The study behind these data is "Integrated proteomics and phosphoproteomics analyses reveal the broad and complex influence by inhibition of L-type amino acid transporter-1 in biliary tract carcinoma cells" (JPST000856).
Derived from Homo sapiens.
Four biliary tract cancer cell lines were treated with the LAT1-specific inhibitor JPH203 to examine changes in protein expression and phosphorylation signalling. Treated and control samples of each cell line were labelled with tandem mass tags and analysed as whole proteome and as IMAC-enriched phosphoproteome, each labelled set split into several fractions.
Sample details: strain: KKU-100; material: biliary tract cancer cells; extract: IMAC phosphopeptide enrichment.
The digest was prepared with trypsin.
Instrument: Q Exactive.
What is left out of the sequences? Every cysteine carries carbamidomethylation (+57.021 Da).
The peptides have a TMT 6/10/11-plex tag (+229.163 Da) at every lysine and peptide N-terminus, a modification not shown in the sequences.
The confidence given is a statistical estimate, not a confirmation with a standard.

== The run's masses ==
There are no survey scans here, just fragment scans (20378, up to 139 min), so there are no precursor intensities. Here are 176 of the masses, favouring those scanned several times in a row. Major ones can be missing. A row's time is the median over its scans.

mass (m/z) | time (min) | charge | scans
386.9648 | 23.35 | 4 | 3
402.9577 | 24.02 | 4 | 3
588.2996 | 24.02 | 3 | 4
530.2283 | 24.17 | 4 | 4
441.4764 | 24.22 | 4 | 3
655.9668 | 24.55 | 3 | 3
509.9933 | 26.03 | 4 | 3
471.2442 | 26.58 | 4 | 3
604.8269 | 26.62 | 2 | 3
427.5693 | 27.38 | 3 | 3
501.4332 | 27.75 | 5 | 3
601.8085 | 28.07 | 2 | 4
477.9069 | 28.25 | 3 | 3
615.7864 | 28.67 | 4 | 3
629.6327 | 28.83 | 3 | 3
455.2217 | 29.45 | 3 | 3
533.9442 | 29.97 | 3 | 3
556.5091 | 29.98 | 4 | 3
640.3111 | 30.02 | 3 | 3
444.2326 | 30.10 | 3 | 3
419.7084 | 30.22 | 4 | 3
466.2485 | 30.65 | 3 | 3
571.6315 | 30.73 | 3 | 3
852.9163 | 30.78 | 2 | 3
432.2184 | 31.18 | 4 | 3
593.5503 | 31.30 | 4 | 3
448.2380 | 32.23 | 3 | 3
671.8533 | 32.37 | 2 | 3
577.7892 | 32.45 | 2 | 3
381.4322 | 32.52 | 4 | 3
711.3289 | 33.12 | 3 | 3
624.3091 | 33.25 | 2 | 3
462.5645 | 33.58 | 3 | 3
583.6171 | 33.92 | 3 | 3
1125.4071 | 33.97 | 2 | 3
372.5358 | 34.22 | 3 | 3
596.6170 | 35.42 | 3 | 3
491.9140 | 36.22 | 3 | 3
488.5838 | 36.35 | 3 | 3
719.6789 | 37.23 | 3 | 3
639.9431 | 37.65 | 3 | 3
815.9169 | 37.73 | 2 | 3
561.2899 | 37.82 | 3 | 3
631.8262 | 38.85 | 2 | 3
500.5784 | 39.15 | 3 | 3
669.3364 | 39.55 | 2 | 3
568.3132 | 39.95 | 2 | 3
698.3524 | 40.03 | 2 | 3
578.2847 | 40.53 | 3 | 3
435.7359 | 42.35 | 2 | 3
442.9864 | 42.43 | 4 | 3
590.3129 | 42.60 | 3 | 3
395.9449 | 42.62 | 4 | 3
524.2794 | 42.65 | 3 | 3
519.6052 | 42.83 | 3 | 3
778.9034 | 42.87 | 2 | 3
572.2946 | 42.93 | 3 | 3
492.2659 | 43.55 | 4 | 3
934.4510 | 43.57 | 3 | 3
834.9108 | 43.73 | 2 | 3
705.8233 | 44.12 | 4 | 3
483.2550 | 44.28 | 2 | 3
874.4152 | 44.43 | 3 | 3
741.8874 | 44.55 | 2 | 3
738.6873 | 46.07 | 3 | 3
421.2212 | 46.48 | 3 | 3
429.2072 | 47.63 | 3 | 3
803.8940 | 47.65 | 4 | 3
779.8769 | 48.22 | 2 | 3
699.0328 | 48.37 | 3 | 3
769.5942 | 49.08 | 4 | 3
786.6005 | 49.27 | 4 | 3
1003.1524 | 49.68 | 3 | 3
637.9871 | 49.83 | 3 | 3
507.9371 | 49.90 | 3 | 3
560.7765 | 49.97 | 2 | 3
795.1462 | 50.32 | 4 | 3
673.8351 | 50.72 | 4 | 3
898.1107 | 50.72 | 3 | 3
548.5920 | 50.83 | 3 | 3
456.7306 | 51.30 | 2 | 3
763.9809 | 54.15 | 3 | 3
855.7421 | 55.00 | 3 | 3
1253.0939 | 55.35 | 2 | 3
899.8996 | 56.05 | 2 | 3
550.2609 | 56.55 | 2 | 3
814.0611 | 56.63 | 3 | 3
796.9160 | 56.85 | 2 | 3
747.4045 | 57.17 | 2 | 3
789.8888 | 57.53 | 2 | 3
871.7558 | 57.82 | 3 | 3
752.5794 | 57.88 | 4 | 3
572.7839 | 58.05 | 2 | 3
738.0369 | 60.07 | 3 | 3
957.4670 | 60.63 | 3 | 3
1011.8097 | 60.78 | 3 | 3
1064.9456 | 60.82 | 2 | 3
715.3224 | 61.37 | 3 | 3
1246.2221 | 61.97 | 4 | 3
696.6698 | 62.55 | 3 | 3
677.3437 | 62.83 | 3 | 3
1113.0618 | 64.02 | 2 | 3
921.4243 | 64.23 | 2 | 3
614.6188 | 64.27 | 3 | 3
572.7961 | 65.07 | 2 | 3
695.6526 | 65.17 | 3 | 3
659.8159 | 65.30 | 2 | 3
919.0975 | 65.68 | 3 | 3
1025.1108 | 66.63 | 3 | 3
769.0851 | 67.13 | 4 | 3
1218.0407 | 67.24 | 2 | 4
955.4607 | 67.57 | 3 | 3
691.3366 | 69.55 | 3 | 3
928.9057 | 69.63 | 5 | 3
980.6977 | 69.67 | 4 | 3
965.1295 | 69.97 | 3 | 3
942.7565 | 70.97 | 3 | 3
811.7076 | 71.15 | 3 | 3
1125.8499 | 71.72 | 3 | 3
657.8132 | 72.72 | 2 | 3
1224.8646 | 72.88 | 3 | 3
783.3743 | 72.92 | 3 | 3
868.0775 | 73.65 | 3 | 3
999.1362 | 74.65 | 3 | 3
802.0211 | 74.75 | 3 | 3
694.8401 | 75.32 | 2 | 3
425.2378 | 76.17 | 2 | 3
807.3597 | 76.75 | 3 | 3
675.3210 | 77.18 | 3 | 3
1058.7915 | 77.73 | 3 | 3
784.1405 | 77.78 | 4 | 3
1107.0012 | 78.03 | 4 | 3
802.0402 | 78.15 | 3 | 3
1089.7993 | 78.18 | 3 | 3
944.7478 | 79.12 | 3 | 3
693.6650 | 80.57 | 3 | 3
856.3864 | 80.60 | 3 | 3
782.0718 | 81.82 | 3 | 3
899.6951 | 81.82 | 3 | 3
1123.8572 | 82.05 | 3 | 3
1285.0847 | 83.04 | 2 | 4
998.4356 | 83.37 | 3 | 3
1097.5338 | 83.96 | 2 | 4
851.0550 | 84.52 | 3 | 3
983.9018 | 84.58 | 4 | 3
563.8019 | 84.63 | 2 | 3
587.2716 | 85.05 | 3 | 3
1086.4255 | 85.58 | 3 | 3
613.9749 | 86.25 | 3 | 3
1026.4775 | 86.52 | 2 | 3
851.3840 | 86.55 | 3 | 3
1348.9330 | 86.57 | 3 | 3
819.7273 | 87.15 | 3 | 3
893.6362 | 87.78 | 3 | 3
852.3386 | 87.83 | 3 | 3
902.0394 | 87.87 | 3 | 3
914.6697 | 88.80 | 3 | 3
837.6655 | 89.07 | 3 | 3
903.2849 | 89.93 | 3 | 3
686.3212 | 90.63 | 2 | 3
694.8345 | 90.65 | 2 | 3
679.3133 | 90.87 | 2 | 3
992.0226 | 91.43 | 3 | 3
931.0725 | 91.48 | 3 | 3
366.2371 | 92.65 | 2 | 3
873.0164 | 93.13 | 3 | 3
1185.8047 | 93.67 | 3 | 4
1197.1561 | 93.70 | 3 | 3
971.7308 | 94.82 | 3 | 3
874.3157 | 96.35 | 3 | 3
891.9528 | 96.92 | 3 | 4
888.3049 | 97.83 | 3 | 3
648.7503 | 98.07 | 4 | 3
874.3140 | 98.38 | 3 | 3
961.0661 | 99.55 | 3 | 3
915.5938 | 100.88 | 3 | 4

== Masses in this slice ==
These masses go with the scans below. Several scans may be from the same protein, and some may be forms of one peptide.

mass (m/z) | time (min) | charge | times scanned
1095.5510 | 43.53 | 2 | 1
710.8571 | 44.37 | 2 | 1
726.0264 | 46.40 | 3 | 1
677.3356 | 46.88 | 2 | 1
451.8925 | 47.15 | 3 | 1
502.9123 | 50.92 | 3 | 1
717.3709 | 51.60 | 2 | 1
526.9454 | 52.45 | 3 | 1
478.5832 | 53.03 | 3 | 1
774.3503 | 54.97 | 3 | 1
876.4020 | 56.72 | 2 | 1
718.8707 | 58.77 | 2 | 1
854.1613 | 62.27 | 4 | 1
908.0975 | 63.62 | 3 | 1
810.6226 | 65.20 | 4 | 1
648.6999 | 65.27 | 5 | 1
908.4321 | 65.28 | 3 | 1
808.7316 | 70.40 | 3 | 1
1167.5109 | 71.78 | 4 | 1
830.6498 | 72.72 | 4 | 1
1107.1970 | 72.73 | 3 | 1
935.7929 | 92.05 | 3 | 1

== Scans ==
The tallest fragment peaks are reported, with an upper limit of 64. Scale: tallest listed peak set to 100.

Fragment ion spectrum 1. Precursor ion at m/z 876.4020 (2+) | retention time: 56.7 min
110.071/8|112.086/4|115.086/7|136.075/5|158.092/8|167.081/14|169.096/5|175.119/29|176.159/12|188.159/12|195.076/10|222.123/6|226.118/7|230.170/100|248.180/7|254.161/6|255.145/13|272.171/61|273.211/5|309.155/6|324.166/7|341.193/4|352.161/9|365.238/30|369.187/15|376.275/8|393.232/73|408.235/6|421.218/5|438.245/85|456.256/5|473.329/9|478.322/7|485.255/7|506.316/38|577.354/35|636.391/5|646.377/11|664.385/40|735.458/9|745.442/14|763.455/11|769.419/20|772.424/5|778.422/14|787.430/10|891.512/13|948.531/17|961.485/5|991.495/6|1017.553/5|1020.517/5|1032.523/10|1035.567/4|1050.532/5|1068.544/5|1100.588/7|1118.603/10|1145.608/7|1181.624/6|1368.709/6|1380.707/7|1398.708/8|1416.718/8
Marked peaks:
m/z 230.170: cleaved tag
m/z 438.245: y4-H3PO4
m/z 393.232: b1
m/z 272.171: y2
m/z 664.385: b4
m/z 506.316: b2
m/z 577.354: b3
m/z 365.238: a1
m/z 175.119: y1
m/z 948.531: b7
m/z 745.442: b5-H2O
m/z 255.145: y2-NH3
m/z 891.512: b6
m/z 763.455: b5
m/z 646.377: b4-H2O
m/z 1118.603: b9-H3PO4
m/z 735.458: a5
m/z 158.092: y1-NH3
m/z 478.322: a2
m/z 254.161: y2-H2O
m/z 136.075: imm(Y)
m/z 636.391: a4
m/z 1017.553: b8-H2O
m/z 112.086: imm(R-NH3)
m/z 341.193: y3-H3PO4
m/z 1035.567: b8
First choice: YIASVQGST[+79.9663]PS[+79.9663]PR
Reliability: 0.95

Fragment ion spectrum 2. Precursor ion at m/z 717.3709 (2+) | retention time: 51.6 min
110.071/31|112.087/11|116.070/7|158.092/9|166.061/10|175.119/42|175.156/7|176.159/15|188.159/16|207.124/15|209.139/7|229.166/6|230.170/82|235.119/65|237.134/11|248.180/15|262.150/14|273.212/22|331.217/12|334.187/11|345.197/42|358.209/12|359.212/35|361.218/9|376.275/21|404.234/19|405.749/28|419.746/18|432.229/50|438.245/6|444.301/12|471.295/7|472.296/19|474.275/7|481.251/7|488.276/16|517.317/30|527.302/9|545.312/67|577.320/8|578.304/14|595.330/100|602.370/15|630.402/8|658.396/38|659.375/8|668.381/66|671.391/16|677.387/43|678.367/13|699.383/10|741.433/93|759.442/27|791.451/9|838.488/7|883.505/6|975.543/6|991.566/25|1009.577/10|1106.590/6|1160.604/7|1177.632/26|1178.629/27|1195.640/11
Marked peaks:
m/z 595.330: y5
m/z 741.433: b5-H3PO4
m/z 230.170: cleaved tag
m/z 545.312: b3
m/z 668.381: precursor-H3PO4(2+)
m/z 235.119: int. PH
m/z 432.229: b2
m/z 345.197: b1
m/z 175.119: y1
m/z 658.396: b4
m/z 110.071: imm(H)
m/z 517.317: a3
m/z 991.566: y9-H3PO4
m/z 404.234: a2
m/z 488.276: b7-H3PO4(2+)
m/z 207.124: int. PH-CO
m/z 578.304: y5-NH3
m/z 262.150: y2
m/z 678.367: y6-H3PO4
m/z 334.187: int. PHV
m/z 112.087: imm(R-NH3)
m/z 237.134: int. HV
m/z 527.302: b3-H2O
m/z 158.092: y1-NH3
m/z 361.218: y3
m/z 791.451: y7-H3PO4
m/z 630.402: a4
m/z 577.320: y5-H2O
m/z 481.251: y4-NH3
m/z 209.139: int. HV-CO
m/z 838.488: b6-H3PO4
m/z 975.543: b7-H3PO4
First choice: DSLIT[+79.9663]PHVSR
Reliability: 0.99

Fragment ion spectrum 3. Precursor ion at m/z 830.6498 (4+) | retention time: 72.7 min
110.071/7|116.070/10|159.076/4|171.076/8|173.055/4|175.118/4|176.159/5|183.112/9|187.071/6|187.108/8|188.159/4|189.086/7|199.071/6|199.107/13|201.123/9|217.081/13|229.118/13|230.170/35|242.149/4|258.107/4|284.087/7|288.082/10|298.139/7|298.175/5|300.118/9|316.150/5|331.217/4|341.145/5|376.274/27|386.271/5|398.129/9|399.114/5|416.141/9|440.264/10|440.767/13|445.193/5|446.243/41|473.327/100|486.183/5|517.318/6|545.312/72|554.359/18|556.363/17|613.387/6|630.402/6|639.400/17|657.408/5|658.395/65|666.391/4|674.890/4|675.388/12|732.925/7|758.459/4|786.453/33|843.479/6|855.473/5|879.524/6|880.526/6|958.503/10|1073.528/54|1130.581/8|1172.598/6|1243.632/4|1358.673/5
Marked peaks:
m/z 473.327: y2
m/z 545.312: b3
m/z 658.395: b4
m/z 1073.528: b8
m/z 446.243: b2
m/z 230.170: cleaved tag
m/z 786.453: b5
m/z 376.274: y1
m/z 556.363: y3-H3PO4
m/z 217.081: int. SE
m/z 229.118: int. EV
m/z 288.082: int. GDD
m/z 958.503: b7
m/z 416.141: int. QGDD
m/z 201.123: int. EV-CO
m/z 187.108: int. VS
m/z 171.076: int. TS-H2O
m/z 189.086: int. TS
m/z 298.139: int. SEV-H2O
m/z 187.071: int. AD
m/z 1172.598: b9
m/z 517.318: a3
m/z 199.071: int. SE-H2O
m/z 843.479: b6
m/z 630.402: a4
m/z 316.150: int. SEV
m/z 445.193: int. SEVE
m/z 657.408: y4-H3PO4
m/z 159.076: int. AD-CO
m/z 258.107: int. ADA
m/z 1243.632: b10
m/z 173.055: int. GD
m/z 242.149: int. IQ
m/z 758.459: a5
m/z 331.217: b1
First choice: TDVIQGDDVADATSEVEVSSTSETT[+79.9663]PK
Reliability: 0.95

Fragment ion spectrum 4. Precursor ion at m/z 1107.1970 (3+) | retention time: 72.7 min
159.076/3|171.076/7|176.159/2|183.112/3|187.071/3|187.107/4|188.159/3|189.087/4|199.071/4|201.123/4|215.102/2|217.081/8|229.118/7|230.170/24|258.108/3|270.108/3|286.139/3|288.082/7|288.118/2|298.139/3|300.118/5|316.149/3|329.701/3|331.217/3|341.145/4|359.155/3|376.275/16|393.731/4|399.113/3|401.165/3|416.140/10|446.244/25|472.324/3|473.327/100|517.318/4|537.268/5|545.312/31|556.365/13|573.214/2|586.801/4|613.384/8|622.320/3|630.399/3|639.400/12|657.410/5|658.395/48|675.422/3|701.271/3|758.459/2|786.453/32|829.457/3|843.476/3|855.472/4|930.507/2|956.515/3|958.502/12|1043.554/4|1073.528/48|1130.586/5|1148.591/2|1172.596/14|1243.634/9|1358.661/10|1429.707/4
Same neutral mass as scan 3, at another charge and at about the same time. Shared peaks include scan 3's b5, b6, b7, b8, b9, b10, y1 and y2.
Marked peaks:
m/z 473.327: y2
m/z 658.395: b4
m/z 1073.528: b8
m/z 786.453: b5
m/z 545.312: b3
m/z 446.244: b2
m/z 230.170: cleaved tag
m/z 376.275: y1
m/z 1172.596: b9
m/z 556.365: y3-H3PO4
m/z 958.502: b7
m/z 1358.661: b11
m/z 416.140: int. QGDD
m/z 1243.634: b10
m/z 217.081: int. SE
m/z 171.076: int. TS-H2O
m/z 229.118: int. EV
m/z 288.082: int. GDD
m/z 657.410: y4-H3PO4
m/z 189.087: int. TS
m/z 201.123: int. EV-CO
m/z 187.107: int. VS
m/z 393.731: y5-H3PO4(2+)
m/z 1429.707: b12
m/z 199.071: int. SE-H2O
m/z 517.318: a3
m/z 298.139: int. SEV-H2O
m/z 843.476: b6
m/z 630.399: a4
m/z 187.071: int. AD
m/z 258.108: int. ADA
m/z 270.108: int. DAT-H2O
m/z 359.155: int. ADAT
m/z 286.139: int. DVA
m/z 331.217: b1
m/z 316.149: int. SEV
m/z 159.076: int. AD-CO
m/z 401.165: int. DDVA
m/z 288.118: int. DAT
m/z 758.459: a5
m/z 1148.591: y9-H3PO4
m/z 930.507: a7
m/z 215.102: int. DV
First choice: TDVIQGDDVADATSEVEVSSTSETT[+79.9663]PK
Reliability: 0.70
Also possible: TDVIQGDDVADATSEVEVSS[+79.9663]TSETTPK (0.05); TDVIQGDDVADATSEVEVSSTS[+79.9663]ETTPK (0.05); TDVIQGDDVADATSEVEVS[+79.9663]STSETTPK (0.05)
Same sequence; the site is what is uncertain.

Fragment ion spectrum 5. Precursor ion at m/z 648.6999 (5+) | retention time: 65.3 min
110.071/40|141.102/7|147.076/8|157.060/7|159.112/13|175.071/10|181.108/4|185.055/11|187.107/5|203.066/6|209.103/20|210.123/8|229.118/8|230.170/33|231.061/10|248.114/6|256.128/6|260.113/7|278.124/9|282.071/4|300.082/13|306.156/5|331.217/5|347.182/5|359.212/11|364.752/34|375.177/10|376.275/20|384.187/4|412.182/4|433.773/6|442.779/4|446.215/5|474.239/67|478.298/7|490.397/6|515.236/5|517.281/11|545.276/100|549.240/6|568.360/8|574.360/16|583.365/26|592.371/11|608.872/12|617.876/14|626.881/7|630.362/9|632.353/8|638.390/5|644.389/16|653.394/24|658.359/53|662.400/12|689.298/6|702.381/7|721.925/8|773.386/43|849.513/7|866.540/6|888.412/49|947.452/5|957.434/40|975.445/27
Marked peaks:
m/z 545.276: b3
m/z 474.239: b2
m/z 658.359: b4
m/z 888.412: b6
m/z 773.386: b5
m/z 957.434: b7-H2O
m/z 110.071: imm(H)
m/z 364.752: y4(2+)
m/z 230.170: cleaved tag
m/z 975.445: b7
m/z 583.365: y9-H3PO4(2+)
m/z 209.103: int. HA
m/z 376.275: y1
m/z 159.112: int. SV-CO
m/z 662.400: y11-H3PO4(2+)
m/z 517.281: a3
m/z 185.055: int. DS-H2O
m/z 359.212: b1
m/z 175.071: int. SS
m/z 231.061: int. DD
m/z 630.362: a4
m/z 147.076: int. SS-CO
m/z 632.353: y9(2+)
m/z 229.118: int. LD
m/z 626.881: y10-H3PO4(2+)
m/z 157.060: int. SS-H2O
m/z 478.298: y7-H3PO4(2+)
m/z 702.381: y11-H2O(2+)
m/z 203.066: int. DS
m/z 256.128: int. ASP
m/z 331.217: a1
m/z 187.107: int. SV
m/z 947.452: a7
m/z 442.779: y6-H3PO4(2+)
m/z 181.108: int. HA-CO
First choice: EDALDDSVSSS[+79.9663]S[+79.9663]VHASPLASS[+79.9663]PVRK
Reliability: 0.10
Also possible: EDALDDSVSSSS[+79.9663]VHAS[+79.9663]PLASS[+79.9663]PVRK (0.10); EDALDDSVS[+79.9663]SSS[+79.9663]VHASPLASS[+79.9663]PVRK (0.05); EDALDDSVSSS[+79.9663]SVHAS[+79.9663]PLASS[+79.9663]PVRK (0.05)
Same sequence; the site is what is uncertain.

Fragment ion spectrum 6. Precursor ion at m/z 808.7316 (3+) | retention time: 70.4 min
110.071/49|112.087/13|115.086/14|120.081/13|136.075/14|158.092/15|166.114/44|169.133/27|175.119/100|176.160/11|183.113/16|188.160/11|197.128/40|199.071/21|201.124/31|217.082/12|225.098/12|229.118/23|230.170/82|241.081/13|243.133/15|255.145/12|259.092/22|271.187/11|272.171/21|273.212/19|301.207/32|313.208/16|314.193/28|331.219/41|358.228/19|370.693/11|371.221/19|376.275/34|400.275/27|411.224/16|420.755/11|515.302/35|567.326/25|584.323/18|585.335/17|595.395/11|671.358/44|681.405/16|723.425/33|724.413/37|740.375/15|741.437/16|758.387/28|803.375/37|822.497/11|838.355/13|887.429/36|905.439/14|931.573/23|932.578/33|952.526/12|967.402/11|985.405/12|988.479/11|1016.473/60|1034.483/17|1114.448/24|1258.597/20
Marked peaks:
m/z 175.119: y1
m/z 230.170: cleaved tag
m/z 1016.473: b8-H3PO4
m/z 671.358: b5-H3PO4
m/z 166.114: y2(2+)
m/z 331.219: y2
m/z 197.128: int. VP
m/z 724.413: y6-NH3
m/z 887.429: b7-H3PO4
m/z 515.302: b3
m/z 723.425: y6-H2O
m/z 301.207: b1
m/z 201.124: int. EV-CO
m/z 758.387: b6-H3PO4
m/z 314.193: y2-NH3
m/z 169.133: int. VP-CO
m/z 400.275: b2
m/z 567.326: int. PVVDR
m/z 1114.448: b8
m/z 229.118: int. EV
m/z 259.092: int. EE
m/z 199.071: int. SE-H2O
m/z 1258.597: b10-H3PO4
m/z 371.221: y6(2+)
m/z 273.212: a1
m/z 584.323: b4-H3PO4
m/z 313.208: y2-H2O
m/z 741.437: y6
m/z 411.224: int. PVVD
m/z 243.133: int. EI
m/z 158.092: y1-NH3
m/z 112.087: imm(R-NH3)
m/z 241.081: int. EE-H2O
m/z 838.355: b6-H2O
m/z 985.405: b7
m/z 952.526: y8-NH3
m/z 217.082: int. SE
m/z 420.755: y7(2+)
m/z 967.402: b7-H2O
m/z 822.497: y7-H2O
First choice: AVDS[+79.9663]SSEEIEVEVPVVDRR
Reliability: 0.70
Also possible: AVDSS[+79.9663]SEEIEVEVPVVDRR (0.20); AVDSSS[+79.9663]EEIEVEVPVVDRR (0.10)
Same sequence; the site is what is uncertain.

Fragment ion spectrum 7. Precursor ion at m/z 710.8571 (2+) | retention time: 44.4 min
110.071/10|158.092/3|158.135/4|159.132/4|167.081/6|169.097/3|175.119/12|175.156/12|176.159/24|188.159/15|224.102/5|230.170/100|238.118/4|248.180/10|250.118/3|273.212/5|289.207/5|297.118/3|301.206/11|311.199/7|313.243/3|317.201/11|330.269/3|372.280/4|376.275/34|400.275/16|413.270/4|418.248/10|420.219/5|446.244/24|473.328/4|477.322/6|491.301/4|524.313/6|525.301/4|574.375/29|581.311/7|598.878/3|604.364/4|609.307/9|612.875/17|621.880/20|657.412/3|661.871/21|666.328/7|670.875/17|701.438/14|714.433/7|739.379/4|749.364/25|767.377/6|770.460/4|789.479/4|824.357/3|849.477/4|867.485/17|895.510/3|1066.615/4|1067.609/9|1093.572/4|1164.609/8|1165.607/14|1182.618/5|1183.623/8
Marked peaks:
m/z 230.170: cleaved tag
m/z 376.275: y1
m/z 574.375: y3
m/z 749.364: b5-H3PO4
m/z 446.244: b2
m/z 661.871: precursor-H3PO4(2+)
m/z 317.201: b1
m/z 418.248: a2
m/z 609.307: b3
m/z 714.433: y5-H3PO4
m/z 581.311: a3
m/z 666.328: b4
m/z 477.322: y2
m/z 289.207: a1
m/z 657.412: y4-H3PO4
First choice: SEYGT[+79.9663]PTK
Reliability: 0.99

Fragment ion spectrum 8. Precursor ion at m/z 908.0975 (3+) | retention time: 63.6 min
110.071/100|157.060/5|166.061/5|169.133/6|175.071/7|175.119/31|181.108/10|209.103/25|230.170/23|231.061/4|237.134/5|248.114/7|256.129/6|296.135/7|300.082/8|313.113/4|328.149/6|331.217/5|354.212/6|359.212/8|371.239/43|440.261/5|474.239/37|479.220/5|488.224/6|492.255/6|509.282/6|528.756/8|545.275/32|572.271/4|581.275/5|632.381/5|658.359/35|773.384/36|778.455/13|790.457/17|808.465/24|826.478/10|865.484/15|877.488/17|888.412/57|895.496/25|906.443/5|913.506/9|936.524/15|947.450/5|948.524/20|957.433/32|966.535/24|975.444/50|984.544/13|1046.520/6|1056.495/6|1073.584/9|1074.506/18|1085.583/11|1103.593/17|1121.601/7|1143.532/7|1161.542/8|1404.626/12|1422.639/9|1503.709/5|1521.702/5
Marked peaks:
m/z 110.071: imm(H)
m/z 888.412: b6
m/z 975.444: b7
m/z 371.239: y3
m/z 474.239: b2
m/z 773.384: b5
m/z 658.359: b4
m/z 957.433: b7-H2O
m/z 545.275: b3
m/z 175.119: y1
m/z 895.496: y9-H3PO4
m/z 209.103: int. HA
m/z 808.465: y8-H2O
m/z 966.535: y10-H3PO4
m/z 230.170: cleaved tag
m/z 1074.506: b8
m/z 1103.593: y11-H3PO4
m/z 1404.626: b12-H2O
m/z 826.478: y8
m/z 181.108: int. HA-CO
m/z 1422.639: b12
m/z 359.212: b1
m/z 1161.542: b9
m/z 175.071: int. SS
m/z 1143.532: b9-H2O
m/z 1056.495: b8-H2O
m/z 354.212: y3-NH3
m/z 1046.520: a8
m/z 1521.702: b13
m/z 440.261: y4-H2O
m/z 1503.709: b13-H2O
m/z 237.134: int. VH
m/z 947.450: a7
m/z 331.217: a1
m/z 157.060: int. SS-H2O
m/z 231.061: int. DD
First choice: EDALDDSVSSSSVHAS[+79.9663]PLASSPVR
Reliability: 0.40
Also possible: EDALDDSVSSSSVHASPLASS[+79.9663]PVR (0.35); EDALDDSVSSSS[+79.9663]VHASPLASSPVR (0.15); EDALDDSVSSS[+79.9663]SVHASPLASSPVR (0.05)
Same sequence; the site is what is uncertain.

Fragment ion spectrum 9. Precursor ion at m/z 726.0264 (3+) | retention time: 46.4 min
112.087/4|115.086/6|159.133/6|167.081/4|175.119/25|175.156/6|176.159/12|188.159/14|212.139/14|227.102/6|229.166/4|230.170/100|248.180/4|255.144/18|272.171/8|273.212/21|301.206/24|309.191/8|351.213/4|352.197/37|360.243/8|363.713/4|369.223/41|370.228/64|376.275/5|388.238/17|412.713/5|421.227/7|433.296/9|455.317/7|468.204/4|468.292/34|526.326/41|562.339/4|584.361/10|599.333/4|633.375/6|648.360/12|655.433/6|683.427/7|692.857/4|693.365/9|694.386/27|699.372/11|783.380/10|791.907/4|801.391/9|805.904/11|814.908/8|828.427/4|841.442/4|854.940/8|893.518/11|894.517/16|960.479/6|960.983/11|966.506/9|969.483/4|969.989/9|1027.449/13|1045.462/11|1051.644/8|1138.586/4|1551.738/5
Marked peaks:
m/z 230.170: cleaved tag
m/z 370.228: b2-H2O
m/z 369.223: y3
m/z 526.326: y7(2+)
m/z 352.197: y3-NH3
m/z 468.292: y4
m/z 694.386: y6
m/z 175.119: y1
m/z 301.206: b1
m/z 273.212: a1
m/z 255.144: y2-NH3
m/z 388.238: b2
m/z 1027.449: b8-H3PO4
m/z 648.360: y9(2+)
m/z 805.904: b11-H3PO4(2+)
m/z 584.361: int. KPE
m/z 783.380: b6-H3PO4
m/z 693.365: precursor-H3PO4(3+)
m/z 360.243: a2
m/z 272.171: y2
m/z 1051.644: y7
m/z 455.317: int. KP
m/z 683.427: int. KPEV
m/z 227.102: int. PE
m/z 351.213: y3-H2O
m/z 692.857: b9-H3PO4(2+)
m/z 599.333: b4
m/z 112.087: imm(R-NH3)
First choice: ASPNS[+79.9663]DEDKPEVPPR
Reliability: 0.55
Also possible: AS[+79.9663]PNSDEDKPEVPPR (0.40)
Same sequence; the site is what is uncertain.

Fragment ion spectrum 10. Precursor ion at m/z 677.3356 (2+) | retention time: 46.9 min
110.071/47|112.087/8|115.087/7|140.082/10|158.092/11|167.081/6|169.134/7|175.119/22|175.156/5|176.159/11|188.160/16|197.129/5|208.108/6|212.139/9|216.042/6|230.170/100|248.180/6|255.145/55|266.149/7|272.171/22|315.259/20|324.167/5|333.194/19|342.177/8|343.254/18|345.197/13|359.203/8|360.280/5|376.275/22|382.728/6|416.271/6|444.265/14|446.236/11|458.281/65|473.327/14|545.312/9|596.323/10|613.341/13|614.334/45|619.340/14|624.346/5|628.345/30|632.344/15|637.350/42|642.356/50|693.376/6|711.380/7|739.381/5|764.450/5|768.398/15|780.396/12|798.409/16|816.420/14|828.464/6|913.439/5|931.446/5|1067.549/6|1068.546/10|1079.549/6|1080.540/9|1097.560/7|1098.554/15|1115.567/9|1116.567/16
Marked peaks:
m/z 230.170: cleaved tag
m/z 458.281: b2
m/z 255.145: y2-NH3
m/z 642.356: y6
m/z 614.334: b4-H3PO4
m/z 628.345: precursor-H3PO4(2+)
m/z 175.119: y1
m/z 272.171: y2
m/z 315.259: a1
m/z 343.254: b1
m/z 798.409: y8-H3PO4
m/z 158.092: y1-NH3
m/z 446.236: y4
m/z 545.312: b3
m/z 359.203: y3
m/z 112.087: imm(R-NH3)
m/z 342.177: y3-NH3
m/z 169.134: int. PV-CO
m/z 711.380: b5-H3PO4
m/z 624.346: y6-H2O
m/z 197.129: int. PV
m/z 913.439: y9-H3PO4
First choice: LDSS[+79.9663]PVSSPR
Reliability: 0.60
Also possible: LDSSPVS[+79.9663]SPR (0.35); LDSSPVSS[+79.9663]PR (0.05)
Same sequence; the site is what is uncertain.

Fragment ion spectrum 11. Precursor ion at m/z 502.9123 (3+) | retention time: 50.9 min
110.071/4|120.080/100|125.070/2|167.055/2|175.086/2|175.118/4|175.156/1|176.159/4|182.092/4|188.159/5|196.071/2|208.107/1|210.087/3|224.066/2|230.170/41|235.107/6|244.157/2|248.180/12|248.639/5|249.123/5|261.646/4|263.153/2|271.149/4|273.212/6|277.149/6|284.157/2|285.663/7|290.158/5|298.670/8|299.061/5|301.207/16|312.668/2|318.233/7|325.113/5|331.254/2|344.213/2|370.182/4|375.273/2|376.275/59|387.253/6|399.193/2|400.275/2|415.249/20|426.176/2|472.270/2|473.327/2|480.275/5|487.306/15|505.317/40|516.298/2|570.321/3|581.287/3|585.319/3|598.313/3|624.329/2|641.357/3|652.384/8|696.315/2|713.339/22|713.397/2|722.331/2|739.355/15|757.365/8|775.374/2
Marked peaks:
m/z 120.080: imm(F)
m/z 376.275: y1
m/z 230.170: cleaved tag
m/z 505.317: y2
m/z 415.249: b2
m/z 301.207: b1
m/z 487.306: y2-H2O
m/z 652.384: y3
m/z 757.365: b6-H3PO4
m/z 273.212: a1
m/z 387.253: a2
m/z 585.319: b4-H3PO4
m/z 244.157: y2-H2O(2+)
m/z 516.298: b3
First choice: ANTS[+79.9663]GDFEK
Reliability: 0.95

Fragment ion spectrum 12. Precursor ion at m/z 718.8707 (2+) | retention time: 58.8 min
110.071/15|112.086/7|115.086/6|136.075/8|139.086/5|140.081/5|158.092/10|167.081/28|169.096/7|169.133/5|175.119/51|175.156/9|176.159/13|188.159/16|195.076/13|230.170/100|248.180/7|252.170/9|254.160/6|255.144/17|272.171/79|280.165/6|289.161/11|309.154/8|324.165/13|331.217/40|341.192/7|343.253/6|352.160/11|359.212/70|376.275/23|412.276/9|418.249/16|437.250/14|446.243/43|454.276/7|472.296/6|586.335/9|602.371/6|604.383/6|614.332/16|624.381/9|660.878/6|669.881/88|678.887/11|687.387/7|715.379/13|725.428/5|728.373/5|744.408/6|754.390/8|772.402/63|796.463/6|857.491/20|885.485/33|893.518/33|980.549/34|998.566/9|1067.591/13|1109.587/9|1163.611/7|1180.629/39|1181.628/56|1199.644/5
Marked peaks:
m/z 230.170: cleaved tag
m/z 669.881: precursor-H3PO4(2+)
m/z 272.171: y2
m/z 359.212: b1
m/z 772.402: b6
m/z 175.119: y1
m/z 446.243: b2
m/z 331.217: a1
m/z 893.518: y9-H3PO4
m/z 885.485: b7
m/z 857.491: a7
m/z 255.144: y2-NH3
m/z 614.332: b4
m/z 418.249: a2
m/z 324.165: y5-H2O(2+)
m/z 715.379: b5
m/z 1067.591: b9-H3PO4
m/z 158.092: y1-NH3
m/z 624.381: y6-H3PO4
m/z 586.335: a4
m/z 998.566: b8
m/z 754.390: b6-H2O
m/z 169.096: int. PA
m/z 454.276: y4-H3PO4
m/z 112.086: imm(R-NH3)
m/z 341.192: y3-H3PO4
m/z 687.387: a5
m/z 796.463: y8-H3PO4
m/z 744.408: a6
m/z 254.160: y2-H2O
m/z 725.428: y7-H3PO4
First choice: ESPATGILS[+79.9663]PR
Reliability: 0.99

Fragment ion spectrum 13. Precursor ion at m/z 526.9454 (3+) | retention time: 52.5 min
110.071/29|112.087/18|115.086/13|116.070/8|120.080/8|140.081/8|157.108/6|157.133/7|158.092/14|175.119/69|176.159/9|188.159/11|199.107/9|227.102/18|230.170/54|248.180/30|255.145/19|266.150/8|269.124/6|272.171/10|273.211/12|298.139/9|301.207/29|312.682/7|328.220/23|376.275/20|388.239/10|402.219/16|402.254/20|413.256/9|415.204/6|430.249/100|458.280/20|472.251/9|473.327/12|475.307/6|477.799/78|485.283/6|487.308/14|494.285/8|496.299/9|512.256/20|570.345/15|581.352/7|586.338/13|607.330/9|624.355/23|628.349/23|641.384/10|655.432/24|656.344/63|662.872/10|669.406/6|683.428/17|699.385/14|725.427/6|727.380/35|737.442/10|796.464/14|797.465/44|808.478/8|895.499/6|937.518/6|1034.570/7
Marked peaks:
m/z 430.249: b2
m/z 175.119: y1
m/z 656.344: b4
m/z 230.170: cleaved tag
m/z 727.380: b5
m/z 301.207: b1
m/z 628.349: a4
m/z 402.254: a2
m/z 112.087: imm(R-NH3)
m/z 699.385: a5
m/z 158.092: y1-NH3
m/z 273.211: a1
m/z 641.384: y5-H3PO4
m/z 413.256: y7-H3PO4(2+)
m/z 298.139: int. PEA
m/z 494.285: precursor-H3PO4(3+)
m/z 157.108: y1-H2O
First choice: AEPEALQS[+79.9663]LRR
Reliability: 0.90

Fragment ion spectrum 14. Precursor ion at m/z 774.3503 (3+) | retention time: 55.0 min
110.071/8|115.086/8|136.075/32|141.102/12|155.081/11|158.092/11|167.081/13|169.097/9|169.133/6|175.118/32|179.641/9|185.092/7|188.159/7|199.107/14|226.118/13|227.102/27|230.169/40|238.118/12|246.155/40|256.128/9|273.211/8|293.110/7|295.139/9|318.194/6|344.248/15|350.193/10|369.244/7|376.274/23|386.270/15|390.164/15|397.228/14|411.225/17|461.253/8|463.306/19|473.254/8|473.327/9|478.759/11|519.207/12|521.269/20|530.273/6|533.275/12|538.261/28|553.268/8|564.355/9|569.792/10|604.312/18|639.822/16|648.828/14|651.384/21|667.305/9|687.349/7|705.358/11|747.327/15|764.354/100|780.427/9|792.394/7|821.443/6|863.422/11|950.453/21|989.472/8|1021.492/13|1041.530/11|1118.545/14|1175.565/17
Marked peaks:
m/z 764.354: y6
m/z 230.169: cleaved tag
m/z 246.155: y2
m/z 175.118: y1
m/z 136.075: imm(Y)
m/z 538.261: y4
m/z 227.102: int. PE
m/z 950.453: y8
m/z 1175.565: y11
m/z 386.270: b1
m/z 390.164: int. PEY
m/z 747.327: y6-NH3
m/z 1118.545: y10
m/z 199.107: int. PE-CO
m/z 1021.492: y9
m/z 226.118: int. GPA
m/z 141.102: int. PA-CO
m/z 519.207: int. PEYE
m/z 238.118: int. PAS-H2O
m/z 155.081: int. GP
m/z 863.422: y7
m/z 158.092: y1-NH3
m/z 350.193: b4-H3PO4(2+)
m/z 169.097: int. PA
m/z 256.128: int. PAS
m/z 667.305: y5
m/z 553.268: b8-H3PO4(2+)
m/z 293.110: int. EY
First choice: RPM[+15.9949]S[+79.9663]GEYGPASVPEYEAR
Reliability: 0.98

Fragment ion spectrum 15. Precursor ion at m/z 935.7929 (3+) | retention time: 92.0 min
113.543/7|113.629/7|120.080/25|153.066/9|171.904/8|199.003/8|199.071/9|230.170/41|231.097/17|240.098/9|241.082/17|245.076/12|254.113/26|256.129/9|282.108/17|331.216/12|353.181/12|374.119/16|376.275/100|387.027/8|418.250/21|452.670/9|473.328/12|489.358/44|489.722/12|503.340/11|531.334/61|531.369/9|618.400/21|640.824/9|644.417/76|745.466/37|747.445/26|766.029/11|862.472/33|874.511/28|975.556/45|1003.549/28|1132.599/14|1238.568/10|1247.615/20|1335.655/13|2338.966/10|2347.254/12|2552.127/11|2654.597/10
Marked peaks:
m/z 376.275: y1
m/z 644.417: b4
m/z 531.334: b3
m/z 975.556: y6
m/z 489.358: y2
m/z 230.170: cleaved tag
m/z 745.466: b5
m/z 862.472: y5
m/z 1003.549: b7
m/z 874.511: b6
m/z 747.445: y4
m/z 418.250: b2
m/z 618.400: y3
m/z 1247.615: b9
m/z 231.097: int. TE
m/z 374.119: int. EED
m/z 1132.599: b8
m/z 245.076: int. ED
m/z 331.216: b1
m/z 503.340: a3
First choice: TSLITEEEDSTS[+79.9663]EVLDEELK
Reliability: 0.40
Also possible: TSLITEEEDS[+79.9663]TSEVLDEELK (0.30); TSLITEEEDST[+79.9663]SEVLDEELK (0.30)
Same sequence; the site is what is uncertain.

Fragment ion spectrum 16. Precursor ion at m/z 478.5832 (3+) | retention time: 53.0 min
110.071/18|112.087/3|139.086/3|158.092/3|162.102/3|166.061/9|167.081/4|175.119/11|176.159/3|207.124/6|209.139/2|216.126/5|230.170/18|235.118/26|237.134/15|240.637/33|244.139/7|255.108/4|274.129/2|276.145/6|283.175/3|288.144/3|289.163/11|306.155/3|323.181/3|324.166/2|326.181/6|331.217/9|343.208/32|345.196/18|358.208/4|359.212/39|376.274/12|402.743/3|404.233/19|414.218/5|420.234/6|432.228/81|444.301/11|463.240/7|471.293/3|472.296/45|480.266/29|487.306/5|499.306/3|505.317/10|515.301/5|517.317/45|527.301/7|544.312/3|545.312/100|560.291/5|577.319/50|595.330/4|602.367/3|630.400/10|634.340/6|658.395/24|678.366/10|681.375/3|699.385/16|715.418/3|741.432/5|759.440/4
The same neutral mass as scan 2, in a different charge state. A modification may sit on another residue here, which would move the fragments between the two sites. Shared peaks include that scan's b1, b2, b3, b4 and y1.
Marked peaks:
m/z 545.312: b3
m/z 432.228: b2
m/z 577.319: y5-H3PO4
m/z 517.317: a3
m/z 240.637: y4-H3PO4(2+)
m/z 343.208: y3-H3PO4
m/z 480.266: y4-H3PO4
m/z 235.118: int. PH
m/z 658.395: b4
m/z 404.233: a2
m/z 345.196: b1
m/z 230.170: cleaved tag
m/z 110.071: imm(H)
m/z 237.134: int. HV
m/z 289.163: y5-H3PO4(2+)
m/z 175.119: y1
m/z 630.400: a4
m/z 678.366: y6-H3PO4
m/z 527.301: b3-H2O
m/z 244.139: y2-H3PO4
m/z 207.124: int. PH-CO
m/z 741.432: b5-H2O
m/z 414.218: b2-H2O
m/z 759.440: b5
m/z 112.087: imm(R-NH3)
m/z 158.092: y1-NH3
m/z 209.139: int. HV-CO
First choice: DSLITPHVS[+79.9663]R
Reliability: 0.99

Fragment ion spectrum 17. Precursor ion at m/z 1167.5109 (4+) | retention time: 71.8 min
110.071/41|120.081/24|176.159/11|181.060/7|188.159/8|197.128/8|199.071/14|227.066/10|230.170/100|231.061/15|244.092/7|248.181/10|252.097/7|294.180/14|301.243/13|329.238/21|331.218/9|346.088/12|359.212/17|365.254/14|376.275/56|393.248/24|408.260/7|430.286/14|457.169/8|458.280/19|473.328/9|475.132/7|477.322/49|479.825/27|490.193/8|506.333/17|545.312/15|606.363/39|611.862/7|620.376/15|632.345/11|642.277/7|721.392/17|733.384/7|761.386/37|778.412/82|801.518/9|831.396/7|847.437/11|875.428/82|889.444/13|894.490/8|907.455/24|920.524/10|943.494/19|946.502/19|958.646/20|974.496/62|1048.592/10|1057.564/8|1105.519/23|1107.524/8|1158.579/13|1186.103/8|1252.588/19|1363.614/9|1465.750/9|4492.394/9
Marked peaks:
m/z 230.170: cleaved tag
m/z 778.412: y5
m/z 875.428: b6
m/z 974.496: b7
m/z 376.275: y1
m/z 477.322: y2
m/z 110.071: imm(H)
m/z 606.363: y3
m/z 761.386: b5
m/z 393.248: int. PPVV
m/z 120.081: imm(F)
m/z 907.455: y6
m/z 1105.519: y8-H3PO4
m/z 329.238: b1
m/z 1252.588: y9-H3PO4
m/z 943.494: b16(2+)
m/z 458.280: b2
m/z 946.502: a7
m/z 506.333: int. PPVVI
m/z 721.392: y4
m/z 545.312: b3
m/z 620.376: int. PPVVIN
m/z 231.061: int. DD
m/z 430.286: a2
m/z 294.180: int. PPV
m/z 1158.579: b9
m/z 301.243: a1
m/z 889.444: y6-H2O
m/z 346.088: int. DDD
m/z 632.345: b4
m/z 847.437: a6
m/z 197.128: int. VP
m/z 244.092: int. EN
m/z 475.132: int. DDDE
First choice: VESSENVPSPTHPPVVINAADDDEDDDDQFS[+79.9663]EEGDETK
Reliability: 0.90

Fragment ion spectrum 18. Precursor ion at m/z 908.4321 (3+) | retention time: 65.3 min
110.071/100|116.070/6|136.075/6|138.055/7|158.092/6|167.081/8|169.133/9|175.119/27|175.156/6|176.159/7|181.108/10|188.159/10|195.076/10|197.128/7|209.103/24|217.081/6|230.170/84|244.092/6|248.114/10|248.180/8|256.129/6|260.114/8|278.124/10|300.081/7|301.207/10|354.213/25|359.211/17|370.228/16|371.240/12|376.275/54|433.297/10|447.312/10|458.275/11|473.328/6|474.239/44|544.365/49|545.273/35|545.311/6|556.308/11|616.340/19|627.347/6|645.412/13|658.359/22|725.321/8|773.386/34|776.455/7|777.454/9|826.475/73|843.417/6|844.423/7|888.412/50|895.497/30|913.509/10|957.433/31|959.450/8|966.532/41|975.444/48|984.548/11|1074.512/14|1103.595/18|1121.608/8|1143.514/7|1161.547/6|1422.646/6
Marked peaks:
m/z 110.071: imm(H)
m/z 230.170: cleaved tag
m/z 826.475: y8
m/z 888.412: b6
m/z 975.444: b7
m/z 474.239: b2
m/z 966.532: y10-H3PO4
m/z 545.273: b3
m/z 773.386: b5
m/z 957.433: b7-H2O
m/z 895.497: y9-H3PO4
m/z 175.119: y1
m/z 354.213: y3-NH3
m/z 209.103: int. HA
m/z 658.359: b4
m/z 616.340: y6
m/z 1103.595: y11-H3PO4
m/z 359.211: b1
m/z 1074.512: b8
m/z 371.240: y3
m/z 458.275: y4
m/z 181.108: int. HA-CO
m/z 169.133: int. PV-CO
m/z 197.128: int. PV
m/z 1161.547: b9
m/z 1422.646: b12
m/z 158.092: y1-NH3
First choice: EDALDDSVSSSSVHAS[+79.9663]PLASSPVR selected as M+1
Reliability: 0.85
Also possible: EDALDDSVSSSS[+79.9663]VHASPLASSPVR selected as M+1 (0.05)
Same sequence; the site is what is uncertain.

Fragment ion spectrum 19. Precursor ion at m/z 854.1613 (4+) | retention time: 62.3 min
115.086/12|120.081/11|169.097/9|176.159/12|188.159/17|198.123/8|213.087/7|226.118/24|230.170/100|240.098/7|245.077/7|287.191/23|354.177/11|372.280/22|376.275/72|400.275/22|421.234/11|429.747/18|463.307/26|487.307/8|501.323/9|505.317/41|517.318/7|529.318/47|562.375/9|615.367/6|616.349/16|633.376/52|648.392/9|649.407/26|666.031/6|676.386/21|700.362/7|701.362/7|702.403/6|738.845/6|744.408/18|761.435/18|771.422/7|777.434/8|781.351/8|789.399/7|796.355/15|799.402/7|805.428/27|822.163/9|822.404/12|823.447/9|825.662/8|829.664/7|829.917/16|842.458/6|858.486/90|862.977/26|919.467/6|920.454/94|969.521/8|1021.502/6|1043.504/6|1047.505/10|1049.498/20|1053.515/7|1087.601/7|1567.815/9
Marked peaks:
m/z 230.170: cleaved tag
m/z 920.454: b6
m/z 858.486: y5
m/z 376.275: y1
m/z 633.376: y3
m/z 529.318: b3
m/z 505.317: y2
m/z 805.428: b5
m/z 862.977: y13(2+)
m/z 226.118: int. QP
m/z 287.191: b1
m/z 400.275: b2
m/z 372.280: a2
m/z 676.386: b4
m/z 1049.498: b7
m/z 761.435: y4
m/z 744.408: y4-NH3
m/z 429.747: y5(2+)
m/z 829.917: precursor-H3PO4(4+) 13C
m/z 616.349: y3-NH3
m/z 796.355: b12-H3PO4(2+)
m/z 120.081: imm(F)
m/z 421.234: y5-NH3(2+)
m/z 354.177: int. QPQ
m/z 648.392: a4
m/z 169.097: int. PA
m/z 501.323: a3
m/z 487.307: y2-H2O
m/z 969.521: y6-NH3
m/z 777.434: a5
m/z 198.123: int. QP-CO
m/z 829.664: precursor-H3PO4(4+)
m/z 1087.601: y7
m/z 245.077: int. ED
m/z 666.031: y15(3+)
m/z 1021.502: a7
m/z 615.367: y3-H2O
m/z 738.845: b11-H3PO4(2+)
First choice: GIEFEDESS[+79.9663]DRDARPALETQPQQEK
Reliability: 0.55
Also possible: GIEFEDES[+79.9663]SDRDARPALETQPQQEK (0.40)
Same sequence; the site is what is uncertain.

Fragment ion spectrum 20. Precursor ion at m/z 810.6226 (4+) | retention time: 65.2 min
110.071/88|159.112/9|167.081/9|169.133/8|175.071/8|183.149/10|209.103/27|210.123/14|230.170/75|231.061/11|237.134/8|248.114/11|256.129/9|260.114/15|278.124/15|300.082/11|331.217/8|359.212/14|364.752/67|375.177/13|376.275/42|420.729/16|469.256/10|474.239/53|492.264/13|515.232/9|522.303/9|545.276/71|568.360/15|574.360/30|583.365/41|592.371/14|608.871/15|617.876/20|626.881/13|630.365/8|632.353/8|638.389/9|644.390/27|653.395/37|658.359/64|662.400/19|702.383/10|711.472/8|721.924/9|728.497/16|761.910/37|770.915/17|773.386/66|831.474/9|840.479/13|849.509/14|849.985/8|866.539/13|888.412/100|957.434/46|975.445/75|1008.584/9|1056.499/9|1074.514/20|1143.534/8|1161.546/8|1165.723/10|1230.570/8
Marked peaks:
m/z 888.412: b6
m/z 110.071: imm(H)
m/z 230.170: cleaved tag
m/z 975.445: b7
m/z 545.276: b3
m/z 364.752: y4(2+)
m/z 773.386: b5
m/z 658.359: b4
m/z 474.239: b2
m/z 957.434: b7-H2O
m/z 376.275: y1
m/z 583.365: y9-H3PO4(2+)
m/z 209.103: int. HA
m/z 1074.514: b8
m/z 770.915: y12-H3PO4(2+)
m/z 728.497: y4
m/z 359.212: b1
m/z 231.061: int. DD
m/z 1165.723: y9-H3PO4
m/z 702.383: y11-H3PO4(2+)
m/z 1056.499: b8-H2O
m/z 632.353: y9(2+)
m/z 1143.534: b9-H2O
m/z 237.134: int. VH
m/z 331.217: a1
m/z 1161.546: b9
m/z 630.365: a4
m/z 711.472: y4-NH3
m/z 175.071: int. SS
m/z 1230.570: b10-H2O
First choice: EDALDDSVSSSS[+79.9663]VHAS[+79.9663]PLASS[+79.9663]PVRK
Reliability: 0.15
Also possible: EDALDDSVSSS[+79.9663]SVHAS[+79.9663]PLASS[+79.9663]PVRK (0.10); EDALDDSVSS[+79.9663]SSVHAS[+79.9663]PLASS[+79.9663]PVRK (0.10); EDALDDSVSSSS[+79.9663]VHAS[+79.9663]PLAS[+79.9663]SPVRK (0.10)
Same sequence; the site is what is uncertain.

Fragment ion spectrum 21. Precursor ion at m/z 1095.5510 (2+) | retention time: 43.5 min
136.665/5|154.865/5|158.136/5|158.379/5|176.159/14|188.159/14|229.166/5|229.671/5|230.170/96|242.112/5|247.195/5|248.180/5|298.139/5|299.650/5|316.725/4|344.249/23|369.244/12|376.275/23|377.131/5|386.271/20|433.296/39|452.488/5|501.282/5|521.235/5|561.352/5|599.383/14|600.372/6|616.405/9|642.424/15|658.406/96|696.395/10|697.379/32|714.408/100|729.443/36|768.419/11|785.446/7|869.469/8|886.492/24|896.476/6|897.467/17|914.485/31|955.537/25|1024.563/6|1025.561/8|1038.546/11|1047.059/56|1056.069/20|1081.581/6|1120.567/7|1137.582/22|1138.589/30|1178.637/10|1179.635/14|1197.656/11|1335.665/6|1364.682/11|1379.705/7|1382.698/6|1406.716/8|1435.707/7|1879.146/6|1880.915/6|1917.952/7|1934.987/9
Marked peaks:
m/z 714.408: b4
m/z 658.406: y4
m/z 230.170: cleaved tag
m/z 433.296: y2
m/z 729.443: y5
m/z 697.379: b4-NH3
m/z 914.485: b6
m/z 1138.589: b9-H3PO4 13C
m/z 955.537: y7
m/z 886.492: a6
m/z 376.275: y1
m/z 1137.582: b9-H3PO4
m/z 386.271: b1
m/z 897.467: b6-NH3
m/z 599.383: b3
m/z 1179.635: y10-H3PO4 13C
m/z 768.419: b5-NH3
m/z 1178.637: y10-H3PO4
m/z 696.395: b4-H2O
m/z 1025.561: y8-H3PO4 13C
m/z 785.446: b5
m/z 1024.563: y8-H3PO4
m/z 1081.581: y9-H3PO4
m/z 896.476: b6-H2O
m/z 298.139: int. AEP
m/z 561.352: y3
First choice: RVNDAEPGS[+79.9663]PEAPQGK
Reliability: 0.99

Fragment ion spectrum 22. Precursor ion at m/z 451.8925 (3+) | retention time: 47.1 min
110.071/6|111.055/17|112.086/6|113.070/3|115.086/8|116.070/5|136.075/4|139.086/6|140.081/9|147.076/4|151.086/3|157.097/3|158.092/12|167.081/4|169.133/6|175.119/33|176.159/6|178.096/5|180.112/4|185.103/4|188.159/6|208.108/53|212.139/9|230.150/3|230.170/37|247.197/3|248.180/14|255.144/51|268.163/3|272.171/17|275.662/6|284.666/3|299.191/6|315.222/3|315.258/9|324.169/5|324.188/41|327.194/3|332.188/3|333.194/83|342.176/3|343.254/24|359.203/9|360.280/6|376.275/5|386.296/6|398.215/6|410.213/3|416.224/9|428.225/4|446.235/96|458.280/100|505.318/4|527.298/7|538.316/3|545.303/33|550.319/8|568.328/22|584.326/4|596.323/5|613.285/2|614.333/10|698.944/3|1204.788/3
Marked peaks:
m/z 458.280: b2
m/z 446.235: y4
m/z 255.144: y2-NH3
m/z 230.170: cleaved tag
m/z 175.119: y1
m/z 545.303: y5
m/z 343.254: b1
m/z 272.171: y2
m/z 158.092: y1-NH3
m/z 614.333: b4-H3PO4
m/z 359.203: y3
m/z 315.258: a1
m/z 527.298: b3-H3PO4
m/z 112.086: imm(R-NH3)
m/z 428.225: y4-H2O
m/z 342.176: y3-NH3
First choice: LDS[+79.9663]SPVSSPR
Reliability: 0.55
Also possible: LDSS[+79.9663]PVSSPR (0.45)
Same sequence; the site is what is uncertain.

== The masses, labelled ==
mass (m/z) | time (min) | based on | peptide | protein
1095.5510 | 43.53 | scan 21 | RVNDAEPGS[+79.9663]PEAPQGK | DDX51
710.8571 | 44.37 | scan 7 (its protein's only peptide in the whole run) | SEYGT[+79.9663]PTK | SLF2 (rests on one peptide)
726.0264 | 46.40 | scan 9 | ASPNS[+79.9663]DEDKPEVPPR (site uncertain) | ERRFI1
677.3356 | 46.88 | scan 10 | LDSS[+79.9663]PVSSPR (site uncertain) | ZFC3H1
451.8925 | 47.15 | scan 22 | LDS[+79.9663]SPVSSPR (site uncertain) | ZFC3H1
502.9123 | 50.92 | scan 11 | ANTS[+79.9663]GDFEK | RANBP2 (or a close relative)
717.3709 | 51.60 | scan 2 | DSLIT[+79.9663]PHVSR | RANBP2 (or a close relative)
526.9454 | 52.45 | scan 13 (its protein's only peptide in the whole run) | AEPEALQS[+79.9663]LRR | MSL3 (rests on one peptide)
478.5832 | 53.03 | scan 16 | DSLITPHVS[+79.9663]R | RANBP2 (or a close relative)
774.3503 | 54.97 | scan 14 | RPM[+15.9949]S[+79.9663]GEYGPASVPEYEAR | FAM169A
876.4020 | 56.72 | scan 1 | YIASVQGST[+79.9663]PS[+79.9663]PR | RANBP2
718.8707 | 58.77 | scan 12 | ESPATGILS[+79.9663]PR | RANBP2
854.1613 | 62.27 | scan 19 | GIEFEDESS[+79.9663]DRDARPALETQPQQEK (site uncertain) | FAM169A
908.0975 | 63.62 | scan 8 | EDALDDSVSSSSVHAS[+79.9663]PLASSPVR (site uncertain) | RANBP2 (or a close relative)
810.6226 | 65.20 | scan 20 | EDALDDSVSSSS[+79.9663]VHAS[+79.9663]PLASS[+79.9663]PVRK (only a guess) | RANBP2 (or a close relative), if the peptide is right
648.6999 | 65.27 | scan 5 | EDALDDSVSSS[+79.9663]S[+79.9663]VHASPLASS[+79.9663]PVRK (only a guess) | RANBP2 (or a close relative), if the peptide is right
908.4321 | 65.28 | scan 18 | EDALDDSVSSSSVHAS[+79.9663]PLASSPVR selected as M+1 (site uncertain) | RANBP2 (or a close relative)
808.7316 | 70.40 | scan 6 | AVDS[+79.9663]SSEEIEVEVPVVDRR (site uncertain) | FAM169A
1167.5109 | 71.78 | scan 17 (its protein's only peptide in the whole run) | VESSENVPSPTHPPVVINAADDDEDDDDQFS[+79.9663]EEGDETK | ZC3H11A (rests on one peptide)
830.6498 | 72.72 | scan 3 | TDVIQGDDVADATSEVEVSSTSETT[+79.9663]PK | RANBP2
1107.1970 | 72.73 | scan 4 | TDVIQGDDVADATSEVEVSSTSETT[+79.9663]PK (site uncertain) | RANBP2
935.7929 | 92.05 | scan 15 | TSLITEEEDSTS[+79.9663]EVLDEELK (site uncertain) | FAM169A

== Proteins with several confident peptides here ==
- Scans 1, 2, 3, 4, 8, 11, 12, 16 and 18: 6 peptides of E3 SUMO-protein ligase RanBP2 (RANBP2, P49792). These scans cover residues 11-23, 947-957, 1990-1998, 2231-2254, 2446-2455 and 2480-2506 of its 3224 residues. 3 of the peptides could also come from a close relative. Scans 5 and 20 may belong here too.
- Scans 6, 14, 15 and 19: 4 peptides of Soluble lamin-associated protein of 75 kDa (FAM169A, Q9Y6X4). These scans cover residues 275-292, 391-415, 438-457 and 632-650 of its 670 residues.